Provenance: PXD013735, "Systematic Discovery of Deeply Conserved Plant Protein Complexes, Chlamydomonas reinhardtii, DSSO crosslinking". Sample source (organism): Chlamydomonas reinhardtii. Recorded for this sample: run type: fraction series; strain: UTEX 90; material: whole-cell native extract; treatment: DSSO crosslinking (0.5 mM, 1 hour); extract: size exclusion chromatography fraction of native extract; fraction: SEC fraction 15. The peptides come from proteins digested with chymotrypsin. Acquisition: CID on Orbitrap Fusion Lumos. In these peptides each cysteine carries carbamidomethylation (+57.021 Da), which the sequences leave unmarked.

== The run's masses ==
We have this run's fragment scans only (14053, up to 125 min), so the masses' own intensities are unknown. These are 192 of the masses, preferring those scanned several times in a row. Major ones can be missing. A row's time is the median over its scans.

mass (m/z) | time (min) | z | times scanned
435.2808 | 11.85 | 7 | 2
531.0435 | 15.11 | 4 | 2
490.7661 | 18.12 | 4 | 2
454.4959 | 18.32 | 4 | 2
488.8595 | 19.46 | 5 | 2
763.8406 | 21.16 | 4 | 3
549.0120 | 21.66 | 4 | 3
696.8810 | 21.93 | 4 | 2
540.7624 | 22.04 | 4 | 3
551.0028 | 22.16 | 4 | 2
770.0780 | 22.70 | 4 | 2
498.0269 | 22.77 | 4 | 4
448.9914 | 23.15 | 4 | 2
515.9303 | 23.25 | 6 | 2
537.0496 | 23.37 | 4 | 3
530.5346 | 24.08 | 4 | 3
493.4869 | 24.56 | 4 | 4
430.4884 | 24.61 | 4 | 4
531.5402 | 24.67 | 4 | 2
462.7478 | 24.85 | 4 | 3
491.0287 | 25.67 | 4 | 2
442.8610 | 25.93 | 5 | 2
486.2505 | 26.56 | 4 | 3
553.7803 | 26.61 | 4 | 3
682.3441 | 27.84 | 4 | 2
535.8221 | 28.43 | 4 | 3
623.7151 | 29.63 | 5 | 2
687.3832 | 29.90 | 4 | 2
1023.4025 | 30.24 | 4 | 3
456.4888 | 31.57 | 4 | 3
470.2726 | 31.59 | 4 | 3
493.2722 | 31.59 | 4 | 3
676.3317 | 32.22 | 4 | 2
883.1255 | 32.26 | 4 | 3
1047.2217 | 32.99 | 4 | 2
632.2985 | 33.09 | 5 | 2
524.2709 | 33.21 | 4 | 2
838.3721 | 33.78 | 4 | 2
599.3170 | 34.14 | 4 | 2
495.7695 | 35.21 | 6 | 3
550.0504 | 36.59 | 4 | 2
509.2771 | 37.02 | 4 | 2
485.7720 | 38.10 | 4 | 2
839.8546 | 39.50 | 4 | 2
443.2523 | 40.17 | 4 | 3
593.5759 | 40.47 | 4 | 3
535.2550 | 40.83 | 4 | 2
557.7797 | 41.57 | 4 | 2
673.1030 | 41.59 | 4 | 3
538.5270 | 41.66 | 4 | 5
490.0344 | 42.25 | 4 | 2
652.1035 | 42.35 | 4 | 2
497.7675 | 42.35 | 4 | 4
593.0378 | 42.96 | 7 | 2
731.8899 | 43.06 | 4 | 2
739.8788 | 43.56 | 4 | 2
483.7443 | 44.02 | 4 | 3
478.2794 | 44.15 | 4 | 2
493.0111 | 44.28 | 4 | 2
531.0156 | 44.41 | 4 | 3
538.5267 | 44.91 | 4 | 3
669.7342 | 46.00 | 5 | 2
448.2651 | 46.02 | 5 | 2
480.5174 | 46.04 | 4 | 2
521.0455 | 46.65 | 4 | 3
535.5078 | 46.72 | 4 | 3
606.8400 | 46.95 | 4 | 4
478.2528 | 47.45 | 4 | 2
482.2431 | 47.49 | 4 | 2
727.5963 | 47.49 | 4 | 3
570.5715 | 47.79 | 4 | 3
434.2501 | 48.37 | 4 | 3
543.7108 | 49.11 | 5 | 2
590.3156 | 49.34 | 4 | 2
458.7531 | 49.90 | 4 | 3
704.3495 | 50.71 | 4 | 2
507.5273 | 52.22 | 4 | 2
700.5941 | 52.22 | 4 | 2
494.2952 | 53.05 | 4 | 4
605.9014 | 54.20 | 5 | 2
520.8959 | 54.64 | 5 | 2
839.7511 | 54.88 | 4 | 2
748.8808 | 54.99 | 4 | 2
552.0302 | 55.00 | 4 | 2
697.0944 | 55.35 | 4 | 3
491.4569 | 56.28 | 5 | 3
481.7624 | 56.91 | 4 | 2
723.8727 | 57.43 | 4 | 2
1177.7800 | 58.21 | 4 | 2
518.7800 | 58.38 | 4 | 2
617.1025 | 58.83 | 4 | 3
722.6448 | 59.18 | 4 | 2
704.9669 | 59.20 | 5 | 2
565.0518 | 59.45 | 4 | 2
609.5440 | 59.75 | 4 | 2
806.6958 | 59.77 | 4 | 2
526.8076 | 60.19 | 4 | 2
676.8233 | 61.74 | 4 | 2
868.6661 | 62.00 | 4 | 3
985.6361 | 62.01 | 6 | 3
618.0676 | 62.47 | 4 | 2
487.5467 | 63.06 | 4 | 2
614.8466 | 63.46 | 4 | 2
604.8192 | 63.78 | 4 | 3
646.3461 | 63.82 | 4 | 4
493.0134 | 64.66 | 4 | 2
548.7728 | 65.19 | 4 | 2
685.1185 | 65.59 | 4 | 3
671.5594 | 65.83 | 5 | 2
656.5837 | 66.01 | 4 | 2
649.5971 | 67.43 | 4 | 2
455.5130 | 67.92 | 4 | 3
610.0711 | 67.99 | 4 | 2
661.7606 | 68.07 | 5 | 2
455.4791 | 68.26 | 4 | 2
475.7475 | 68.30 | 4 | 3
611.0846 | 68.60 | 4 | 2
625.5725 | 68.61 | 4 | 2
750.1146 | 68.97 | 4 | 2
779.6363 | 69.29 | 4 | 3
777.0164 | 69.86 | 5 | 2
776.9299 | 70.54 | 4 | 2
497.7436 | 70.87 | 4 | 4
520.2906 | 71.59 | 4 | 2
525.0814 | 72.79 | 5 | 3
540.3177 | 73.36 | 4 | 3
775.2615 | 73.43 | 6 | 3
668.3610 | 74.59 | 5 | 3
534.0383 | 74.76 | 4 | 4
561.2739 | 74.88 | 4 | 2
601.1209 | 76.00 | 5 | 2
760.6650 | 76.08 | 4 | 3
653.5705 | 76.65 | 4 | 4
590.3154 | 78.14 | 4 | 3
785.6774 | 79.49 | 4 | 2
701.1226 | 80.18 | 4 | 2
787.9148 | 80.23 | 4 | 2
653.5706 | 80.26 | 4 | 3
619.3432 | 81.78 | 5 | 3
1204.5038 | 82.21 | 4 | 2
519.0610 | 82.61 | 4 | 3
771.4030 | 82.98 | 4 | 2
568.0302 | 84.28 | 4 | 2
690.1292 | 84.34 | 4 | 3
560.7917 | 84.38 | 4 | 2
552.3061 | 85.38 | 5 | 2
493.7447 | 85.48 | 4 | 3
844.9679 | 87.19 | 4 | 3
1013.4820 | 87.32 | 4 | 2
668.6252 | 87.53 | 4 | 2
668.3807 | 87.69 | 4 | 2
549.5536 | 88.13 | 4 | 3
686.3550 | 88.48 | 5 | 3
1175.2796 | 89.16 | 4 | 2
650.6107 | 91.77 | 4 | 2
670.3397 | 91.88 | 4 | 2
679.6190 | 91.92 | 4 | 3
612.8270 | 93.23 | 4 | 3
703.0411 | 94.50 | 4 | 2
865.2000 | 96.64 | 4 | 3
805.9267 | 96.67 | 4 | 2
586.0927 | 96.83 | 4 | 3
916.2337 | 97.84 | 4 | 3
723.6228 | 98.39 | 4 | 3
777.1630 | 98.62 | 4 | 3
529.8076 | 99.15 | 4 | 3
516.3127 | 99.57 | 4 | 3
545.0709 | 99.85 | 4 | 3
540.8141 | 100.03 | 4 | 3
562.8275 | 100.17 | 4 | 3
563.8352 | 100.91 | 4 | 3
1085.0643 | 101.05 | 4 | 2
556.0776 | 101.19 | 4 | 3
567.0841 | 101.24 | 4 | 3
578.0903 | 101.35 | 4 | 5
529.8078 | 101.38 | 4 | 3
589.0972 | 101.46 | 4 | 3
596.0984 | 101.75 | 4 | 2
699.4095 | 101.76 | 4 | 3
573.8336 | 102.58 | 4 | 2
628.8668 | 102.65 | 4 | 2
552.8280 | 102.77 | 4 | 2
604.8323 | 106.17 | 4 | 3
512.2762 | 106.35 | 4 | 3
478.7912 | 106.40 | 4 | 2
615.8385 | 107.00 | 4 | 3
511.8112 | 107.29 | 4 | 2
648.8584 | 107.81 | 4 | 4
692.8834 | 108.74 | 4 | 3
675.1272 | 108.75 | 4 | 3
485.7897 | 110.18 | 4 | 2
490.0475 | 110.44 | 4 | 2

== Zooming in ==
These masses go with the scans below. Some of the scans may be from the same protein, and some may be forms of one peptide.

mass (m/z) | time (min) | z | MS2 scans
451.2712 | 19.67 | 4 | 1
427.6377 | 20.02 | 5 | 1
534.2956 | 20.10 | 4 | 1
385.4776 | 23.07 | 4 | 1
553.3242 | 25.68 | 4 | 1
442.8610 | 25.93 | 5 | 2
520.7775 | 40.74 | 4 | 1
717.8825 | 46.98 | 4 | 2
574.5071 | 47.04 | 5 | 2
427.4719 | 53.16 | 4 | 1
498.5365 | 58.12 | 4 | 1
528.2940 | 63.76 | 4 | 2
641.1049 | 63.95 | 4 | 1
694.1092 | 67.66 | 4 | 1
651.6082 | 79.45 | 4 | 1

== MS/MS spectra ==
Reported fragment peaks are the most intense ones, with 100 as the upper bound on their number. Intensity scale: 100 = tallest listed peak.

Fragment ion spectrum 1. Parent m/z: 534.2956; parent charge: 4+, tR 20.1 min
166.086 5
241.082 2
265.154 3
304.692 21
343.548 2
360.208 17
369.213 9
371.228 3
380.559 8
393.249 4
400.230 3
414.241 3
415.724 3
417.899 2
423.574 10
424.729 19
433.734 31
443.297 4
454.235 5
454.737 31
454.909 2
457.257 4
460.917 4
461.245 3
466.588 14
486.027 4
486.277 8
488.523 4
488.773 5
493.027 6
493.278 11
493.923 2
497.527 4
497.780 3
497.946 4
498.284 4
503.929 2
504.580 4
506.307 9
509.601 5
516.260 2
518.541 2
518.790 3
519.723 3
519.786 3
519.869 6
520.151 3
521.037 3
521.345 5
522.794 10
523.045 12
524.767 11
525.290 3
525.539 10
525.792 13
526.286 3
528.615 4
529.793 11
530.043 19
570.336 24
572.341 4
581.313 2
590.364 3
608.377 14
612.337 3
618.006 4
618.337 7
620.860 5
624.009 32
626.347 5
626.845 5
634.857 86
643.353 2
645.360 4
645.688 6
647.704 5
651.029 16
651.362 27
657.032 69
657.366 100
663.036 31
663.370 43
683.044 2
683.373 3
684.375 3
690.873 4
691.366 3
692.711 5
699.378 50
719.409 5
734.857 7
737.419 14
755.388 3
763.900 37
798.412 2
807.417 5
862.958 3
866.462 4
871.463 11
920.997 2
First choice: RKQTERVIQEEESKKVF, probability 99%
Marked peaks:
166.086: y1
265.154: y2
304.692: y5^2
360.208: y6-H2O^2
369.213: y6^2
380.559: b9^3
393.249: y3
400.230: b6^2
423.574: b10^3
424.729: y7-H2O^2
433.734: y7^2
443.297: int(SKKV)
466.588: b11^3
497.946: y12^3
498.284: y12^3 13C
506.307: b8^2
509.601: b12^3
521.345: y4
529.793: parent-H2O^4
530.043: parent-NH3^4
570.336: b9^2
581.313: b14^3
590.364: y5-H2O
608.377: y5
624.009: b15^3
626.347: b10-NH3^2
626.845: b10-NH3^2 13C
634.857: b10^2
643.353: b5
657.032: b16^3
657.366: b16^3 13C
699.378: b11^2
719.409: y6-H2O
737.419: y6
755.388: b12-NH3^2
763.900: b12^2
798.412: b13-H2O^2
807.417: b13^2
866.462: y7
871.463: b14^2

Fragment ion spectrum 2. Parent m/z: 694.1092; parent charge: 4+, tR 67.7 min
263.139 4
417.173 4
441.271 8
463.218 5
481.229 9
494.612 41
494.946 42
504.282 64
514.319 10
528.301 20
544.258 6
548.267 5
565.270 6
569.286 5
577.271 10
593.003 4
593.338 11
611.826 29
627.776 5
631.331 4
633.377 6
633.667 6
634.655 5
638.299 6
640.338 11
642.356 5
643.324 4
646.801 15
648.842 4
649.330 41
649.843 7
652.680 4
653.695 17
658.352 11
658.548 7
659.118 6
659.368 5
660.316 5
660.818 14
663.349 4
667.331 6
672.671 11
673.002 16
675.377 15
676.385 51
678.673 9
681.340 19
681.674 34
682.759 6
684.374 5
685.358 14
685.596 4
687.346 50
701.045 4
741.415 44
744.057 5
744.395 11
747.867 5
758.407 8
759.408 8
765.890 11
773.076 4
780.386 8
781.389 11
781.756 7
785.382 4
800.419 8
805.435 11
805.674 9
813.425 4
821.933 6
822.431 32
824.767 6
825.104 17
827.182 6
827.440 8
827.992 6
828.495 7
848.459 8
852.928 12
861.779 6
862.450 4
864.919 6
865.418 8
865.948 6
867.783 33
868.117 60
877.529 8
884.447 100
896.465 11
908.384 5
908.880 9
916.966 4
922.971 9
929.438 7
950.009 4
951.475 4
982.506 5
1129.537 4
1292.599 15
First choice: TAEELEAAKADYPPVRPVQDSLARF, probability 90%
Marked peaks:
494.612: y13^3
494.946: y13^3 13C
544.258: b5
565.270: b11^2
593.338: y5
646.801: b12^2
684.374: y12-NH3^2
701.045: y19^3
741.415: y13^2
744.057: y20^3
744.395: y20^3 13C
781.756: y21^3
824.767: y22^3
825.104: y22^3 13C
867.783: y23^3
868.117: y23^3 13C
1129.537: b11
1292.599: b12

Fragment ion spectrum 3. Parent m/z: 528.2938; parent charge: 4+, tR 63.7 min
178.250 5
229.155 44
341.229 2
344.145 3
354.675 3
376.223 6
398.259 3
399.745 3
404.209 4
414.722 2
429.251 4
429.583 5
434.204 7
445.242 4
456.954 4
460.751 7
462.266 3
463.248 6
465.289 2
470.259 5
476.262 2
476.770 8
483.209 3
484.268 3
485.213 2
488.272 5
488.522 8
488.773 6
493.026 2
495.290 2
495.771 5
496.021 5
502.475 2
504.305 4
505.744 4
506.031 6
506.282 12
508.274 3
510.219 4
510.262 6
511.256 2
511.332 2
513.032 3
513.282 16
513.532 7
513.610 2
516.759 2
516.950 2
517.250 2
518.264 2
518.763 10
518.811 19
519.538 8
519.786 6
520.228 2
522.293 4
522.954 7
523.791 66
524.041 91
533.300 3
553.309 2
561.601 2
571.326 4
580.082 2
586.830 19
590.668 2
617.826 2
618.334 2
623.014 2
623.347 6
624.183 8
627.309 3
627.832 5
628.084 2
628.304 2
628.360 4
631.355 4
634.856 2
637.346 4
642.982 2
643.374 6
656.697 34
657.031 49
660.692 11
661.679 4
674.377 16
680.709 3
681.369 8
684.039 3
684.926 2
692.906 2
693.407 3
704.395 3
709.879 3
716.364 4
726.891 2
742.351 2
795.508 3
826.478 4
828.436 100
First choice: AATNRPDVLDQALLRPGRF, probability 90%
Marked peaks:
354.675: b7-H2O^2
404.209: b8-H2O^2
429.251: y11^3
429.583: y11^3 13C
460.751: b9-H2O^2
465.289: y8^2
476.262: y4
518.264: b10-H2O^2
523.791: parent-H2O^4
524.041: parent-NH3^4
586.830: y10^2
623.014: y16^3
634.856: y11-NH3^2
643.374: y11^2
656.697: y17^3
657.031: y17^3 13C
692.906: y12^2
693.407: y12^2 13C

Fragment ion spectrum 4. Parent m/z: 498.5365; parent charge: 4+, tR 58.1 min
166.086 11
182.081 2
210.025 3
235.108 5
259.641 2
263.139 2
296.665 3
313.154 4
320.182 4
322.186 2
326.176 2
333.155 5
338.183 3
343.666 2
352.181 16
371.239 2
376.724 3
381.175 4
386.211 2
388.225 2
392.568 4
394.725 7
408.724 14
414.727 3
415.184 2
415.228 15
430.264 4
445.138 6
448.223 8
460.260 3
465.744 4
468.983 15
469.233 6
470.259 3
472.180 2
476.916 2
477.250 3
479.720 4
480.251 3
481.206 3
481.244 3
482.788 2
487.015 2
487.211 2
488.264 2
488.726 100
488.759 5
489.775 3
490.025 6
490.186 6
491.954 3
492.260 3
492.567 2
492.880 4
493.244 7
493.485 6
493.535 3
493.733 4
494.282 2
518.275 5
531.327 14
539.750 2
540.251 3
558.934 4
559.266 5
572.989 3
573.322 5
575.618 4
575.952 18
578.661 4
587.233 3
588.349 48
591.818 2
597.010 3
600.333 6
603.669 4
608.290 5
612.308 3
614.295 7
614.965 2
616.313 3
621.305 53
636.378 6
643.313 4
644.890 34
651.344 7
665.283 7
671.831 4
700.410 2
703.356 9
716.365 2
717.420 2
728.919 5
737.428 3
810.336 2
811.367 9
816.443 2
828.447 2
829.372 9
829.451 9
First choice: TRIM[Oxidation]GQINGAGLIKRSLF, probability 90%
Marked peaks:
166.086: y1
259.641: b4^2
343.666: b6-NH3^2
352.181: b6^2
371.239: b3
392.568: y11^3
408.724: b7^2
430.264: y12^3
465.744: b8^2
491.954: y14^3
494.282: parent-NH3^4
518.275: b4
531.327: y10^2
578.661: y16^3
588.349: y11^2
636.378: y12-NH3^2
644.890: y12^2
700.410: y13-NH3^2
703.356: b6
728.919: y14-NH3^2
737.428: y14^2
816.443: b7

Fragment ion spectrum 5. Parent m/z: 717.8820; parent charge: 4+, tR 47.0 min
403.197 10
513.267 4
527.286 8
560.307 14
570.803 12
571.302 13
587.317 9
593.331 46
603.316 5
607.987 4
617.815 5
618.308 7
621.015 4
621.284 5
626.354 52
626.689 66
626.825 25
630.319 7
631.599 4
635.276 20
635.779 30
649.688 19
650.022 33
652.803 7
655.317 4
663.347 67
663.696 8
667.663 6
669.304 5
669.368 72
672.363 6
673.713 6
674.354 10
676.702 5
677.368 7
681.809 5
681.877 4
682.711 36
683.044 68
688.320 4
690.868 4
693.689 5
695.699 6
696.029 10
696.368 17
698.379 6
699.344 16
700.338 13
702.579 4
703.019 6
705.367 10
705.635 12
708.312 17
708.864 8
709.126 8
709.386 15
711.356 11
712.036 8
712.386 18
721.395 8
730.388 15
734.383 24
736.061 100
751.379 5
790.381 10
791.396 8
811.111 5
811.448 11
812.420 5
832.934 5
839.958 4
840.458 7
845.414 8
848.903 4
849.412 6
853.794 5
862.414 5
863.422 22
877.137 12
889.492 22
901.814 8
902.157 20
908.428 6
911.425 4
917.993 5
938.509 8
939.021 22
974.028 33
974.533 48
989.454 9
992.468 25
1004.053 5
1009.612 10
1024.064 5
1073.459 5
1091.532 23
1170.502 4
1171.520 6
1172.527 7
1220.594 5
First choice: SARRARAPRAEVEEVVVEEAPKAGSGF, probability 90%
Marked peaks:
527.286: b14^3
560.307: b15^3
593.331: b16^3
626.354: b17^3
626.689: b17^3 13C
663.347: y7
669.368: b18^3
712.386: b19^3
734.383: y8
736.061: b20^3
811.111: b22^3
811.448: b22^3 13C
839.958: b15^2
840.458: b15^2 13C
845.414: y9-H2O
853.794: b24^3
863.422: y9
889.492: b16^2
901.814: b26^3
939.021: b17^2
992.468: y10
1091.532: y11

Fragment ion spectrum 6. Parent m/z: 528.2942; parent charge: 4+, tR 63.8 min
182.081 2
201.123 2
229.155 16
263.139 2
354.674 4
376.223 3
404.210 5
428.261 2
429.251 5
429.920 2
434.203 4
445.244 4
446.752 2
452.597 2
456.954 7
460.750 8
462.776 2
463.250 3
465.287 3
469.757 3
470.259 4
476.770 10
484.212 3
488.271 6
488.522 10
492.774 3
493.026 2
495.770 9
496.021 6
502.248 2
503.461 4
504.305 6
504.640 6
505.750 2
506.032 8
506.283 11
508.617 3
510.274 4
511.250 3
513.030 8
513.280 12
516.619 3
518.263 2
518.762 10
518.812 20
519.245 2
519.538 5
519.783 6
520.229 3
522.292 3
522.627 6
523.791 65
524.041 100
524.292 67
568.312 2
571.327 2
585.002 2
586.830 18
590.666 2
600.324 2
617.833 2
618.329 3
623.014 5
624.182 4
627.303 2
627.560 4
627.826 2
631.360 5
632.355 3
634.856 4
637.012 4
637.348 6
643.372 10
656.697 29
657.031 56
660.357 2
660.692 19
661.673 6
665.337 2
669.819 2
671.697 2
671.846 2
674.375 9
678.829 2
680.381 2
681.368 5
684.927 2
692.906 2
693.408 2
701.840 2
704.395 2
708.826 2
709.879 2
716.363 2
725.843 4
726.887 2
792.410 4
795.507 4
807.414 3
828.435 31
The same precursor as scan 3 and at about the same time. Shared peaks include that scan's y8^2, y10^2, y11^2, y11^3, y12^2, y16^3 and y17^3.
First choice: AATNRPDVLDQALLRPGRF, probability 98%
Marked peaks:
354.674: b7-H2O^2
404.210: b8-H2O^2
429.251: y11^3
460.750: b9-H2O^2
465.287: y8^2
469.757: b9^2
492.774: y17^4
493.026: y17^4 13C
518.263: b10-H2O^2
523.791: parent-H2O^4
524.041: parent-NH3^4
524.292: parent-NH3^4 13C
585.002: y15^3
586.830: y10^2
623.014: y16^3
634.856: y11-NH3^2
643.372: y11^2
656.697: y17^3
657.031: y17^3 13C
680.381: y18^3
692.906: y12^2
693.408: y12^2 13C
807.414: b8-H2O

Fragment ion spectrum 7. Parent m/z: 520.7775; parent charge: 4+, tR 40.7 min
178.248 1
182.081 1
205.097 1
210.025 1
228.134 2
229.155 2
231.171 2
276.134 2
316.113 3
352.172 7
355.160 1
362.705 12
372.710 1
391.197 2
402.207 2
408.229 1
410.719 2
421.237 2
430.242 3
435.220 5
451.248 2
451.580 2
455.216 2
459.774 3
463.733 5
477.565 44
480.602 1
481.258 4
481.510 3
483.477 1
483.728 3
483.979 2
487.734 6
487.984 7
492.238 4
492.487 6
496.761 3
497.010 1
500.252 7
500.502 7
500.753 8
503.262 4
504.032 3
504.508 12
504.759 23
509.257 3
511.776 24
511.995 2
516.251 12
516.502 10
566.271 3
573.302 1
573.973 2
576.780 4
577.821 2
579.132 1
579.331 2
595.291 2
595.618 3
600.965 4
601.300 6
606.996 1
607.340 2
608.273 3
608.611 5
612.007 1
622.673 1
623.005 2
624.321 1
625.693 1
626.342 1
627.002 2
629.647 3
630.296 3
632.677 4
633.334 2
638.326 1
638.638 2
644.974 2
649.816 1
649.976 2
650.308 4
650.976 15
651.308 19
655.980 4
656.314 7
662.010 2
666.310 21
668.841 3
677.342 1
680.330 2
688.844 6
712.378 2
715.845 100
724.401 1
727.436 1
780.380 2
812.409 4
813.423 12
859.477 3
First choice: TGHLVHVAIPESRGQHVGW, probability 90%
Marked peaks:
205.097: y1
372.710: b7^2
408.229: b8^2
455.216: y8-NH3^2
463.733: y8^2
481.258: y17^4
481.510: y17^4 13C
573.973: b16^3
576.780: y10^2
577.821: b11^2
606.996: b17^3
624.321: y11-H2O^2
668.841: y12^2

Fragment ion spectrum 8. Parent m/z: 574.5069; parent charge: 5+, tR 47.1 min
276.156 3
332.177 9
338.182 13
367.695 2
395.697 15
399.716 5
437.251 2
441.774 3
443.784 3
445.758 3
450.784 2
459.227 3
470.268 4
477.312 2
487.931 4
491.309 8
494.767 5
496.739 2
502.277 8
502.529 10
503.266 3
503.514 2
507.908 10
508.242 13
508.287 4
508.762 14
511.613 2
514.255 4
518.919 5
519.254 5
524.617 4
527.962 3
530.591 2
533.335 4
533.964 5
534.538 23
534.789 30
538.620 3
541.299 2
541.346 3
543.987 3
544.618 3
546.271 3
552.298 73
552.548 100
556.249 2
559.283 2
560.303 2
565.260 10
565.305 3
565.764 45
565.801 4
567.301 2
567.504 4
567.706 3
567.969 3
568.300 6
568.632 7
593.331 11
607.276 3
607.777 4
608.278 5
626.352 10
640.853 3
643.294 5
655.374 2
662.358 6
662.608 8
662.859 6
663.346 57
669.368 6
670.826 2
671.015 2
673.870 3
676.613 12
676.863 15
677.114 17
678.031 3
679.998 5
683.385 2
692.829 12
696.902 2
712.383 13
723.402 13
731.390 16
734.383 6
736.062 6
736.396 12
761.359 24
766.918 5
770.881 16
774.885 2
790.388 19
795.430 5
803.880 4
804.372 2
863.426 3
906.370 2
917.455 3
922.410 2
Same neutral mass as scan 5, in a different charge state and at about the same time. The peaks in common include scan 5's b16^3, b17^3, b18^3, b19^3, b20^3, y7, y8 and y9.
First choice: SARRARAPRAEVEEVVVEEAPKAGSGF, probability 60%; or something else, probability 40%
Marked peaks:
332.177: y7^2
367.695: y8^2
496.739: y10^2
546.271: y11^2
560.303: b15^3
593.331: b16^3
626.352: b17^3
663.346: y7
669.368: b18^3
712.383: b19^3
734.383: y8
736.062: b20^3
736.396: b20^3 13C
863.426: y9

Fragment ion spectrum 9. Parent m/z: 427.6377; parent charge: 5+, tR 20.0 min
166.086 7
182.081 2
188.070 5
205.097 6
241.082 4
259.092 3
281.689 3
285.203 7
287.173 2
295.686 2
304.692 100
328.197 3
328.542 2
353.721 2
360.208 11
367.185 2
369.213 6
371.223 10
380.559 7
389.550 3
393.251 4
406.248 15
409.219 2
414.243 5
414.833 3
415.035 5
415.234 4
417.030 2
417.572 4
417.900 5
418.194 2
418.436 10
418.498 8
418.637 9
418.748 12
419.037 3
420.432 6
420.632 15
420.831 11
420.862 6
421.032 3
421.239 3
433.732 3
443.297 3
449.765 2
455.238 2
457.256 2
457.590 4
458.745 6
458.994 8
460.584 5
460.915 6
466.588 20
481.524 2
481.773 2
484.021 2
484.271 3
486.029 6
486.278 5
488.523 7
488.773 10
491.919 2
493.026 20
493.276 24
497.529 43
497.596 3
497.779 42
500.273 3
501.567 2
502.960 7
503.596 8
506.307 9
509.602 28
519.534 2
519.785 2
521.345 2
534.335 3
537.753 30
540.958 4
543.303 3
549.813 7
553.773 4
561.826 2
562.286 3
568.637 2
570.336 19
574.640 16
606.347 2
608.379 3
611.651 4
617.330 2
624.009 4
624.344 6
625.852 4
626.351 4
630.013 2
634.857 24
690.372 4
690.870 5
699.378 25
The same neutral mass as scan 1, at another charge and at about the same time. The peaks in common include that scan's b15^3, y1, y3, y4, y5, y5^2, y6^2 and y7^2.
First choice: RKQTERVIQEEESKKVF, probability 99%
Marked peaks:
166.086: y1
241.082: int(EE-H2O)
259.092: int(EE)
285.203: b2
295.686: y5-H2O^2
304.692: y5^2
360.208: y6-H2O^2
369.213: y6^2
380.559: b9^3
393.251: y3
433.732: y7^2
443.297: int(SKKV)
449.765: b7^2
466.588: b11^3
506.307: b8^2
509.602: b12^3
521.345: y4
540.958: y13^3
553.773: y9-NH3^2
561.826: b9-NH3^2
562.286: y9^2
570.336: b9^2
574.640: y14^3
608.379: y5
617.330: y15^3
624.009: b15^3
624.344: b15^3 13C
625.852: b10-H2O^2
626.351: b10-H2O^2 13C
634.857: b10^2
690.372: b11-H2O^2
690.870: b11-NH3^2
699.378: b11^2

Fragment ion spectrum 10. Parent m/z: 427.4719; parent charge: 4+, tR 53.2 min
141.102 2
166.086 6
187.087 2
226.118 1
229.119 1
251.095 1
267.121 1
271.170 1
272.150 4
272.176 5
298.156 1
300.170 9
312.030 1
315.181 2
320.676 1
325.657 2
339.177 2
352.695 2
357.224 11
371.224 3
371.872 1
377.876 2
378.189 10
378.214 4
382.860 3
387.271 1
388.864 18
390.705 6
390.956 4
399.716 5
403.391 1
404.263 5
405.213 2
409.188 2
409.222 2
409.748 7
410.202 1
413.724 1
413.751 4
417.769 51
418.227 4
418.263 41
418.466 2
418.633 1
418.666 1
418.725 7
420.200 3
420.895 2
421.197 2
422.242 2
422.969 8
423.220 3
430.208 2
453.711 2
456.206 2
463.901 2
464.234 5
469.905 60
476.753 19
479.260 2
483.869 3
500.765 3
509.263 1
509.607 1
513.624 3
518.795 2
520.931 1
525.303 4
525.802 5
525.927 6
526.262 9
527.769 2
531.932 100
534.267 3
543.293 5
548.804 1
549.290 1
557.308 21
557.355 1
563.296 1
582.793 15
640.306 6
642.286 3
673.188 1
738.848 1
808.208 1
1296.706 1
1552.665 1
First choice: LWKDPDTFRPERF, probability 99%
Marked peaks:
166.086: y1
226.118: y3^2
272.150: b4^2
272.176: a2
300.170: b2
315.181: int(WK)
320.676: b5^2
352.695: y5^2
378.189: b6^2
388.864: y9^3
420.200: b7-NH3^2
422.969: parent-H2O^4
423.220: parent-H2O^4 13C
430.208: int(WKD)
456.206: int(KDPD)
469.905: y11^3
476.753: y7^2
526.262: b4-NH3
531.932: y12^3
534.267: y8^2
543.293: b4
582.793: y9^2
640.306: y10^2

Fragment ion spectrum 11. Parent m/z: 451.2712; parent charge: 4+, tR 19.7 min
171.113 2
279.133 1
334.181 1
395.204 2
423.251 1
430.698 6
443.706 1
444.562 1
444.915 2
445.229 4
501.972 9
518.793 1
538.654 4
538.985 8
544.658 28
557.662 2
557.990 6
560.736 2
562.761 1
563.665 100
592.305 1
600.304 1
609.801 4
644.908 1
First choice: IGQSQPKYKGKISRVL, probability 90%
Marked peaks:
171.113: b2
501.972: y13^3
544.658: y14^3
557.662: b15^3
563.665: y15^3
644.908: y11^2

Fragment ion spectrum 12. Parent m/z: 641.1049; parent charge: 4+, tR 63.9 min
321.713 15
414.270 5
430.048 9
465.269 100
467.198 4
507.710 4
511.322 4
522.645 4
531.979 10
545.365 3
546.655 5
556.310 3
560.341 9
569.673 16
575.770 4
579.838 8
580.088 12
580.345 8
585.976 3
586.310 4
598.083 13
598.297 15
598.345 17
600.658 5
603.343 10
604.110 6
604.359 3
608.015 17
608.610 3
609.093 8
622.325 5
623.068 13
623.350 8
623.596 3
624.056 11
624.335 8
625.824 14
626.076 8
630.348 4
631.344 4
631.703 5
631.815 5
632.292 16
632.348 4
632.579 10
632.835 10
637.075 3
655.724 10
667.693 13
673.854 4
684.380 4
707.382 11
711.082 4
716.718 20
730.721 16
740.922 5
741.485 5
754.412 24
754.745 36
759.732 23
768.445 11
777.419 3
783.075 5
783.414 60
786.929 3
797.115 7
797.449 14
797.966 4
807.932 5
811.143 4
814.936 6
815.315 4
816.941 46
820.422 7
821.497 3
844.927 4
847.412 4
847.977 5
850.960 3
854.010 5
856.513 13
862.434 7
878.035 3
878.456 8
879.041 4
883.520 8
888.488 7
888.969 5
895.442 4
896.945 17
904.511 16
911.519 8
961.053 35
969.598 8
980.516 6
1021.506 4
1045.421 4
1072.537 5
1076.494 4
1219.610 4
First choice: ATKLFPKFSQGLAQDPTTRRIW, probability 90%
Marked peaks:
414.270: b4
465.269: y7^2
598.083: y20^4
603.343: b11^2
622.325: y10^2
623.350: y21^4
623.596: y21^4 13C
667.693: y17^3
707.382: y12^2
716.718: y18^3
754.412: y19^3
754.745: y19^3 13C
797.115: y20^3
797.449: y20^3 13C
807.932: b15-H2O^2
814.936: y14^2
816.941: b15^2
911.519: y7-H2O

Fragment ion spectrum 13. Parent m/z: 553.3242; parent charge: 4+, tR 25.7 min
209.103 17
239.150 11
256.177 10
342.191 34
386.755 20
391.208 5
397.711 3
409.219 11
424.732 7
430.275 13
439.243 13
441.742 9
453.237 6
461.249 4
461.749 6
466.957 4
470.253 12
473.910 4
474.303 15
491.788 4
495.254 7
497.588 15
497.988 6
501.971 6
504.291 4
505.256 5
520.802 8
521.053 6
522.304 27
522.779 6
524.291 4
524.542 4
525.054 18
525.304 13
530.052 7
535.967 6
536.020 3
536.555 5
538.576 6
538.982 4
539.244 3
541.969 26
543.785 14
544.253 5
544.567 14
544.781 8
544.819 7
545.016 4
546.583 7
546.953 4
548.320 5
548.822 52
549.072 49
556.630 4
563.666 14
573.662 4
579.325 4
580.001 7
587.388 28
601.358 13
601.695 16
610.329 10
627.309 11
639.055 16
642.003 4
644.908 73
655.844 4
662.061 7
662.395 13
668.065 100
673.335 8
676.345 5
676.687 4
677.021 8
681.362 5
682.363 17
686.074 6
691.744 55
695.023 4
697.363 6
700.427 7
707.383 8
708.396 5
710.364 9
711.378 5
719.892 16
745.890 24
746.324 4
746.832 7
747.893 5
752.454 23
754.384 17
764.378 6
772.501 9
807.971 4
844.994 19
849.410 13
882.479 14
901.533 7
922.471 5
Relative to scan 11, this peptide measures about 408.21 Da heavier. Shared peaks include that scan's y11^2, y13^3 and y15^3. Moved by the same mass: scan 11's b2 to 579.325 (b6 here).
First choice: HASLIGQSQPKYKGKISRVL, probability 99%
Marked peaks:
209.103: b2
256.177: int(RV)
386.755: y7^2
391.208: b4-H2O
397.711: b8^2
409.219: b4
430.275: y11^3
474.303: y4
501.971: y13^3
504.291: b5-H2O
522.304: b5
541.969: b15^3
548.822: parent-H2O^4
549.072: parent-NH3^4
563.666: y15^3
579.325: b6
587.388: y5
601.358: y16^3
601.695: y16^3 13C
639.055: y17^3
644.908: y11^2
655.844: b12^2
668.065: y18^3
691.744: y19^3
700.427: y12-NH3^2
707.383: b7
711.378: b13-NH3^2
719.892: b13^2
752.454: y13^2
772.501: y7
807.971: y14-NH3^2
844.994: y15^2
901.533: y16^2
922.471: b9

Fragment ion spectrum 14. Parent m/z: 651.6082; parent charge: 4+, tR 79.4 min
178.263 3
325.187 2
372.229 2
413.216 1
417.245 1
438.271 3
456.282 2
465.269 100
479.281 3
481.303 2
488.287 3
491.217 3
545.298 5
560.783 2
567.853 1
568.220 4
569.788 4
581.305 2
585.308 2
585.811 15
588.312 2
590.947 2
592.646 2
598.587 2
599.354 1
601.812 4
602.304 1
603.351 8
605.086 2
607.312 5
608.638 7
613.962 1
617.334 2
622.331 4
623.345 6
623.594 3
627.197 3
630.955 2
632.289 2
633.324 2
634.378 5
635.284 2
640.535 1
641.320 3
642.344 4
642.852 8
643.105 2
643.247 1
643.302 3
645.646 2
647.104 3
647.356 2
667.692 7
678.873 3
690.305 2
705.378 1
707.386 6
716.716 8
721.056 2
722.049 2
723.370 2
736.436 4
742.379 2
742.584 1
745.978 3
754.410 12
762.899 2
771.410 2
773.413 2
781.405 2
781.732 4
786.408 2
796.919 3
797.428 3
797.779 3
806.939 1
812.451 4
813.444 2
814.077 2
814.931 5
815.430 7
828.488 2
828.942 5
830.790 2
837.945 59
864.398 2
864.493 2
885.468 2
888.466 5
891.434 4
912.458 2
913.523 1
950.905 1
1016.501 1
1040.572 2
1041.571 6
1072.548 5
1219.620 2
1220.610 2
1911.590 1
Compared with scan 12, the neutral mass is about 42.01 Da heavier. The peaks in common include that scan's y7^2, y10^2, y12^2, y14^2, y17^3, y18^3, y19^3 and y21^4. Moved by the same mass, divided by the ion's charge: scan 12's b4 to 456.282, b15^2 to 837.945.
First choice: [Acetyl]-ATKLFPKFSQGLAQDPTTRRIW, probability 98%
Marked peaks:
325.187: b3-H2O
438.271: b4-H2O
456.282: b4
465.269: y7^2
479.281: b8-H2O^2
488.287: b8^2
588.312: int(PKFSQ)
592.646: y15^3
603.351: b5
622.331: y10^2
623.345: y21^4
623.594: y21^4 13C
647.104: parent-H2O^4
647.356: parent-NH3^4
667.692: y17^3
678.873: y11^2
707.386: y12^2
716.716: y18^3
754.410: y19^3
762.899: y13-NH3^2
771.410: y13^2
814.931: y14^2
815.430: y14^2 13C
828.488: b7
828.942: b15-H2O^2
830.790: y21^3
837.945: b15^2
888.466: y15^2

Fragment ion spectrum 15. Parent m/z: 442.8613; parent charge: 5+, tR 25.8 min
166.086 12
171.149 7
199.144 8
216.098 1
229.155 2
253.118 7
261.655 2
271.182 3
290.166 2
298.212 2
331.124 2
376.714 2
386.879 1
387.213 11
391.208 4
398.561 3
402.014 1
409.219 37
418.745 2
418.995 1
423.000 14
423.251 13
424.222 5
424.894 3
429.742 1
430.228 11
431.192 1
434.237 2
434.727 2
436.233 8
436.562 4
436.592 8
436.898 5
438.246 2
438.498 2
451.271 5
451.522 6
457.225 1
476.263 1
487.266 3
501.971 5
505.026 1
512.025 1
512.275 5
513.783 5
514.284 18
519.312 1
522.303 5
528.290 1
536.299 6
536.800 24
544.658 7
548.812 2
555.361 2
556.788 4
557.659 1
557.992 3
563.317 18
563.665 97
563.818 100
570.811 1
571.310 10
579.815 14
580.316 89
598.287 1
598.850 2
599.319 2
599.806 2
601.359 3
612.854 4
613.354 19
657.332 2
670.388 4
The same neutral mass as scan 13, in a different charge state and at about the same time. The peaks in common include that scan's b4, b5, y13^3, y15^3 and y16^3.
First choice: HASLIGQSQPKYKGKISRVL, probability 60%; or something else, probability 40%
Marked peaks:
261.655: b5^2
290.166: b6^2
391.208: b4-H2O
409.219: b4
501.971: y13^3
522.303: b5
544.658: y14^3
563.665: y15^3
601.359: y16^3

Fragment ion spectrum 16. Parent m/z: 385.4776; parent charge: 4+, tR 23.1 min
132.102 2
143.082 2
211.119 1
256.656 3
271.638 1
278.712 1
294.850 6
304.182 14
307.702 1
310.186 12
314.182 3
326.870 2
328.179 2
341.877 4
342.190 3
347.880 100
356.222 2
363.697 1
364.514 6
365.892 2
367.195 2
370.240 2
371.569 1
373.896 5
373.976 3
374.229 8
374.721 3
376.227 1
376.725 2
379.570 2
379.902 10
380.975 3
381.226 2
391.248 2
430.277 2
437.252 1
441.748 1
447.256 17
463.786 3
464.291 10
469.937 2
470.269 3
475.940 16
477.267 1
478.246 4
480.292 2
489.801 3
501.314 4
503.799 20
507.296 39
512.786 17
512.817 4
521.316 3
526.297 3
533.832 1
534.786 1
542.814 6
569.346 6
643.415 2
First choice: TKKLIDNLSHKEL, probability 98%
Marked peaks:
132.102: y1
380.975: parent-H2O^4
381.226: parent-H2O^4 13C
437.252: y11^3
463.786: b8^2
469.937: b12^3
470.269: b12^3 13C
478.246: y8^2
526.297: y4
534.786: y9^2

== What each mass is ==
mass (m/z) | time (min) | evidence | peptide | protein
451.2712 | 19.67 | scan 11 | IGQSQPKYKGKISRVL | Nop domain-containing protein (A0A2K3DAI9)
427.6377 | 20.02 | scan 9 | RKQTERVIQEEESKKVF | clpP
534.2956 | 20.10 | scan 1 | RKQTERVIQEEESKKVF | clpP
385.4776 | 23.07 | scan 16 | TKKLIDNLSHKEL | clpP
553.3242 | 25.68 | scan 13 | HASLIGQSQPKYKGKISRVL | Nop domain-containing protein (A0A2K3DAI9)
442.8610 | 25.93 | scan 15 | HASLIGQSQPKYKGKISRVL (uncertain) | Nop domain-containing protein (A0A2K3DAI9), if the peptide is right
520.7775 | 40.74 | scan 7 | TGHLVHVAIPESRGQHVGW | psaB
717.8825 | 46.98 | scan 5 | SARRARAPRAEVEEVVVEEAPKAGSGF | Uncharacterized protein (A0A2K3E0L8)
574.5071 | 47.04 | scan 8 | SARRARAPRAEVEEVVVEEAPKAGSGF (uncertain) | Uncharacterized protein (A0A2K3E0L8), if the peptide is right
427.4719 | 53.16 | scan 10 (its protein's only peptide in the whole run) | LWKDPDTFRPERF | Cytochrome P450 (A0A2K3E6G3) (rests on one peptide)
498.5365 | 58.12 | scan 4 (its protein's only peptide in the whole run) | TRIM[Oxidation]GQINGAGLIKRSLF | Long-chain-fatty-acid--CoA ligase (A0A2K3CZB0) (rests on one peptide)
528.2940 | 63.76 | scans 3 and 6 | AATNRPDVLDQALLRPGRF | AAA+ ATPase domain-containing protein (A8IL08)
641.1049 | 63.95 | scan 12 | ATKLFPKFSQGLAQDPTTRRIW | psaB
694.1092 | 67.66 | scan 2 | TAEELEAAKADYPPVRPVQDSLARF | Uncharacterized protein (A0A2K3D1X5)
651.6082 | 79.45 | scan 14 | [Acetyl]-ATKLFPKFSQGLAQDPTTRRIW | psaB

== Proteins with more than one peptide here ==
- Scans 1, 9 and 16: 2 peptides of ATP-dependent Clp protease proteolytic subunit (clpP, P42380). These scans cover residues 258-270 and 334-350 of its 524 residues.
- Scans 7, 12 and 14: 2 peptides of Photosystem I P700 chlorophyll a apoprotein A2 (psaB, P09144). These scans cover residues 2-23 and 192-210 of its 735 residues.
- Scans 11 and 13: 2 peptides of Nop domain-containing protein (CHLRE_10g441400v5, A0A2K3DAI9). These scans cover residues 342-361 of its 508 residues. Scan 15 may belong here too.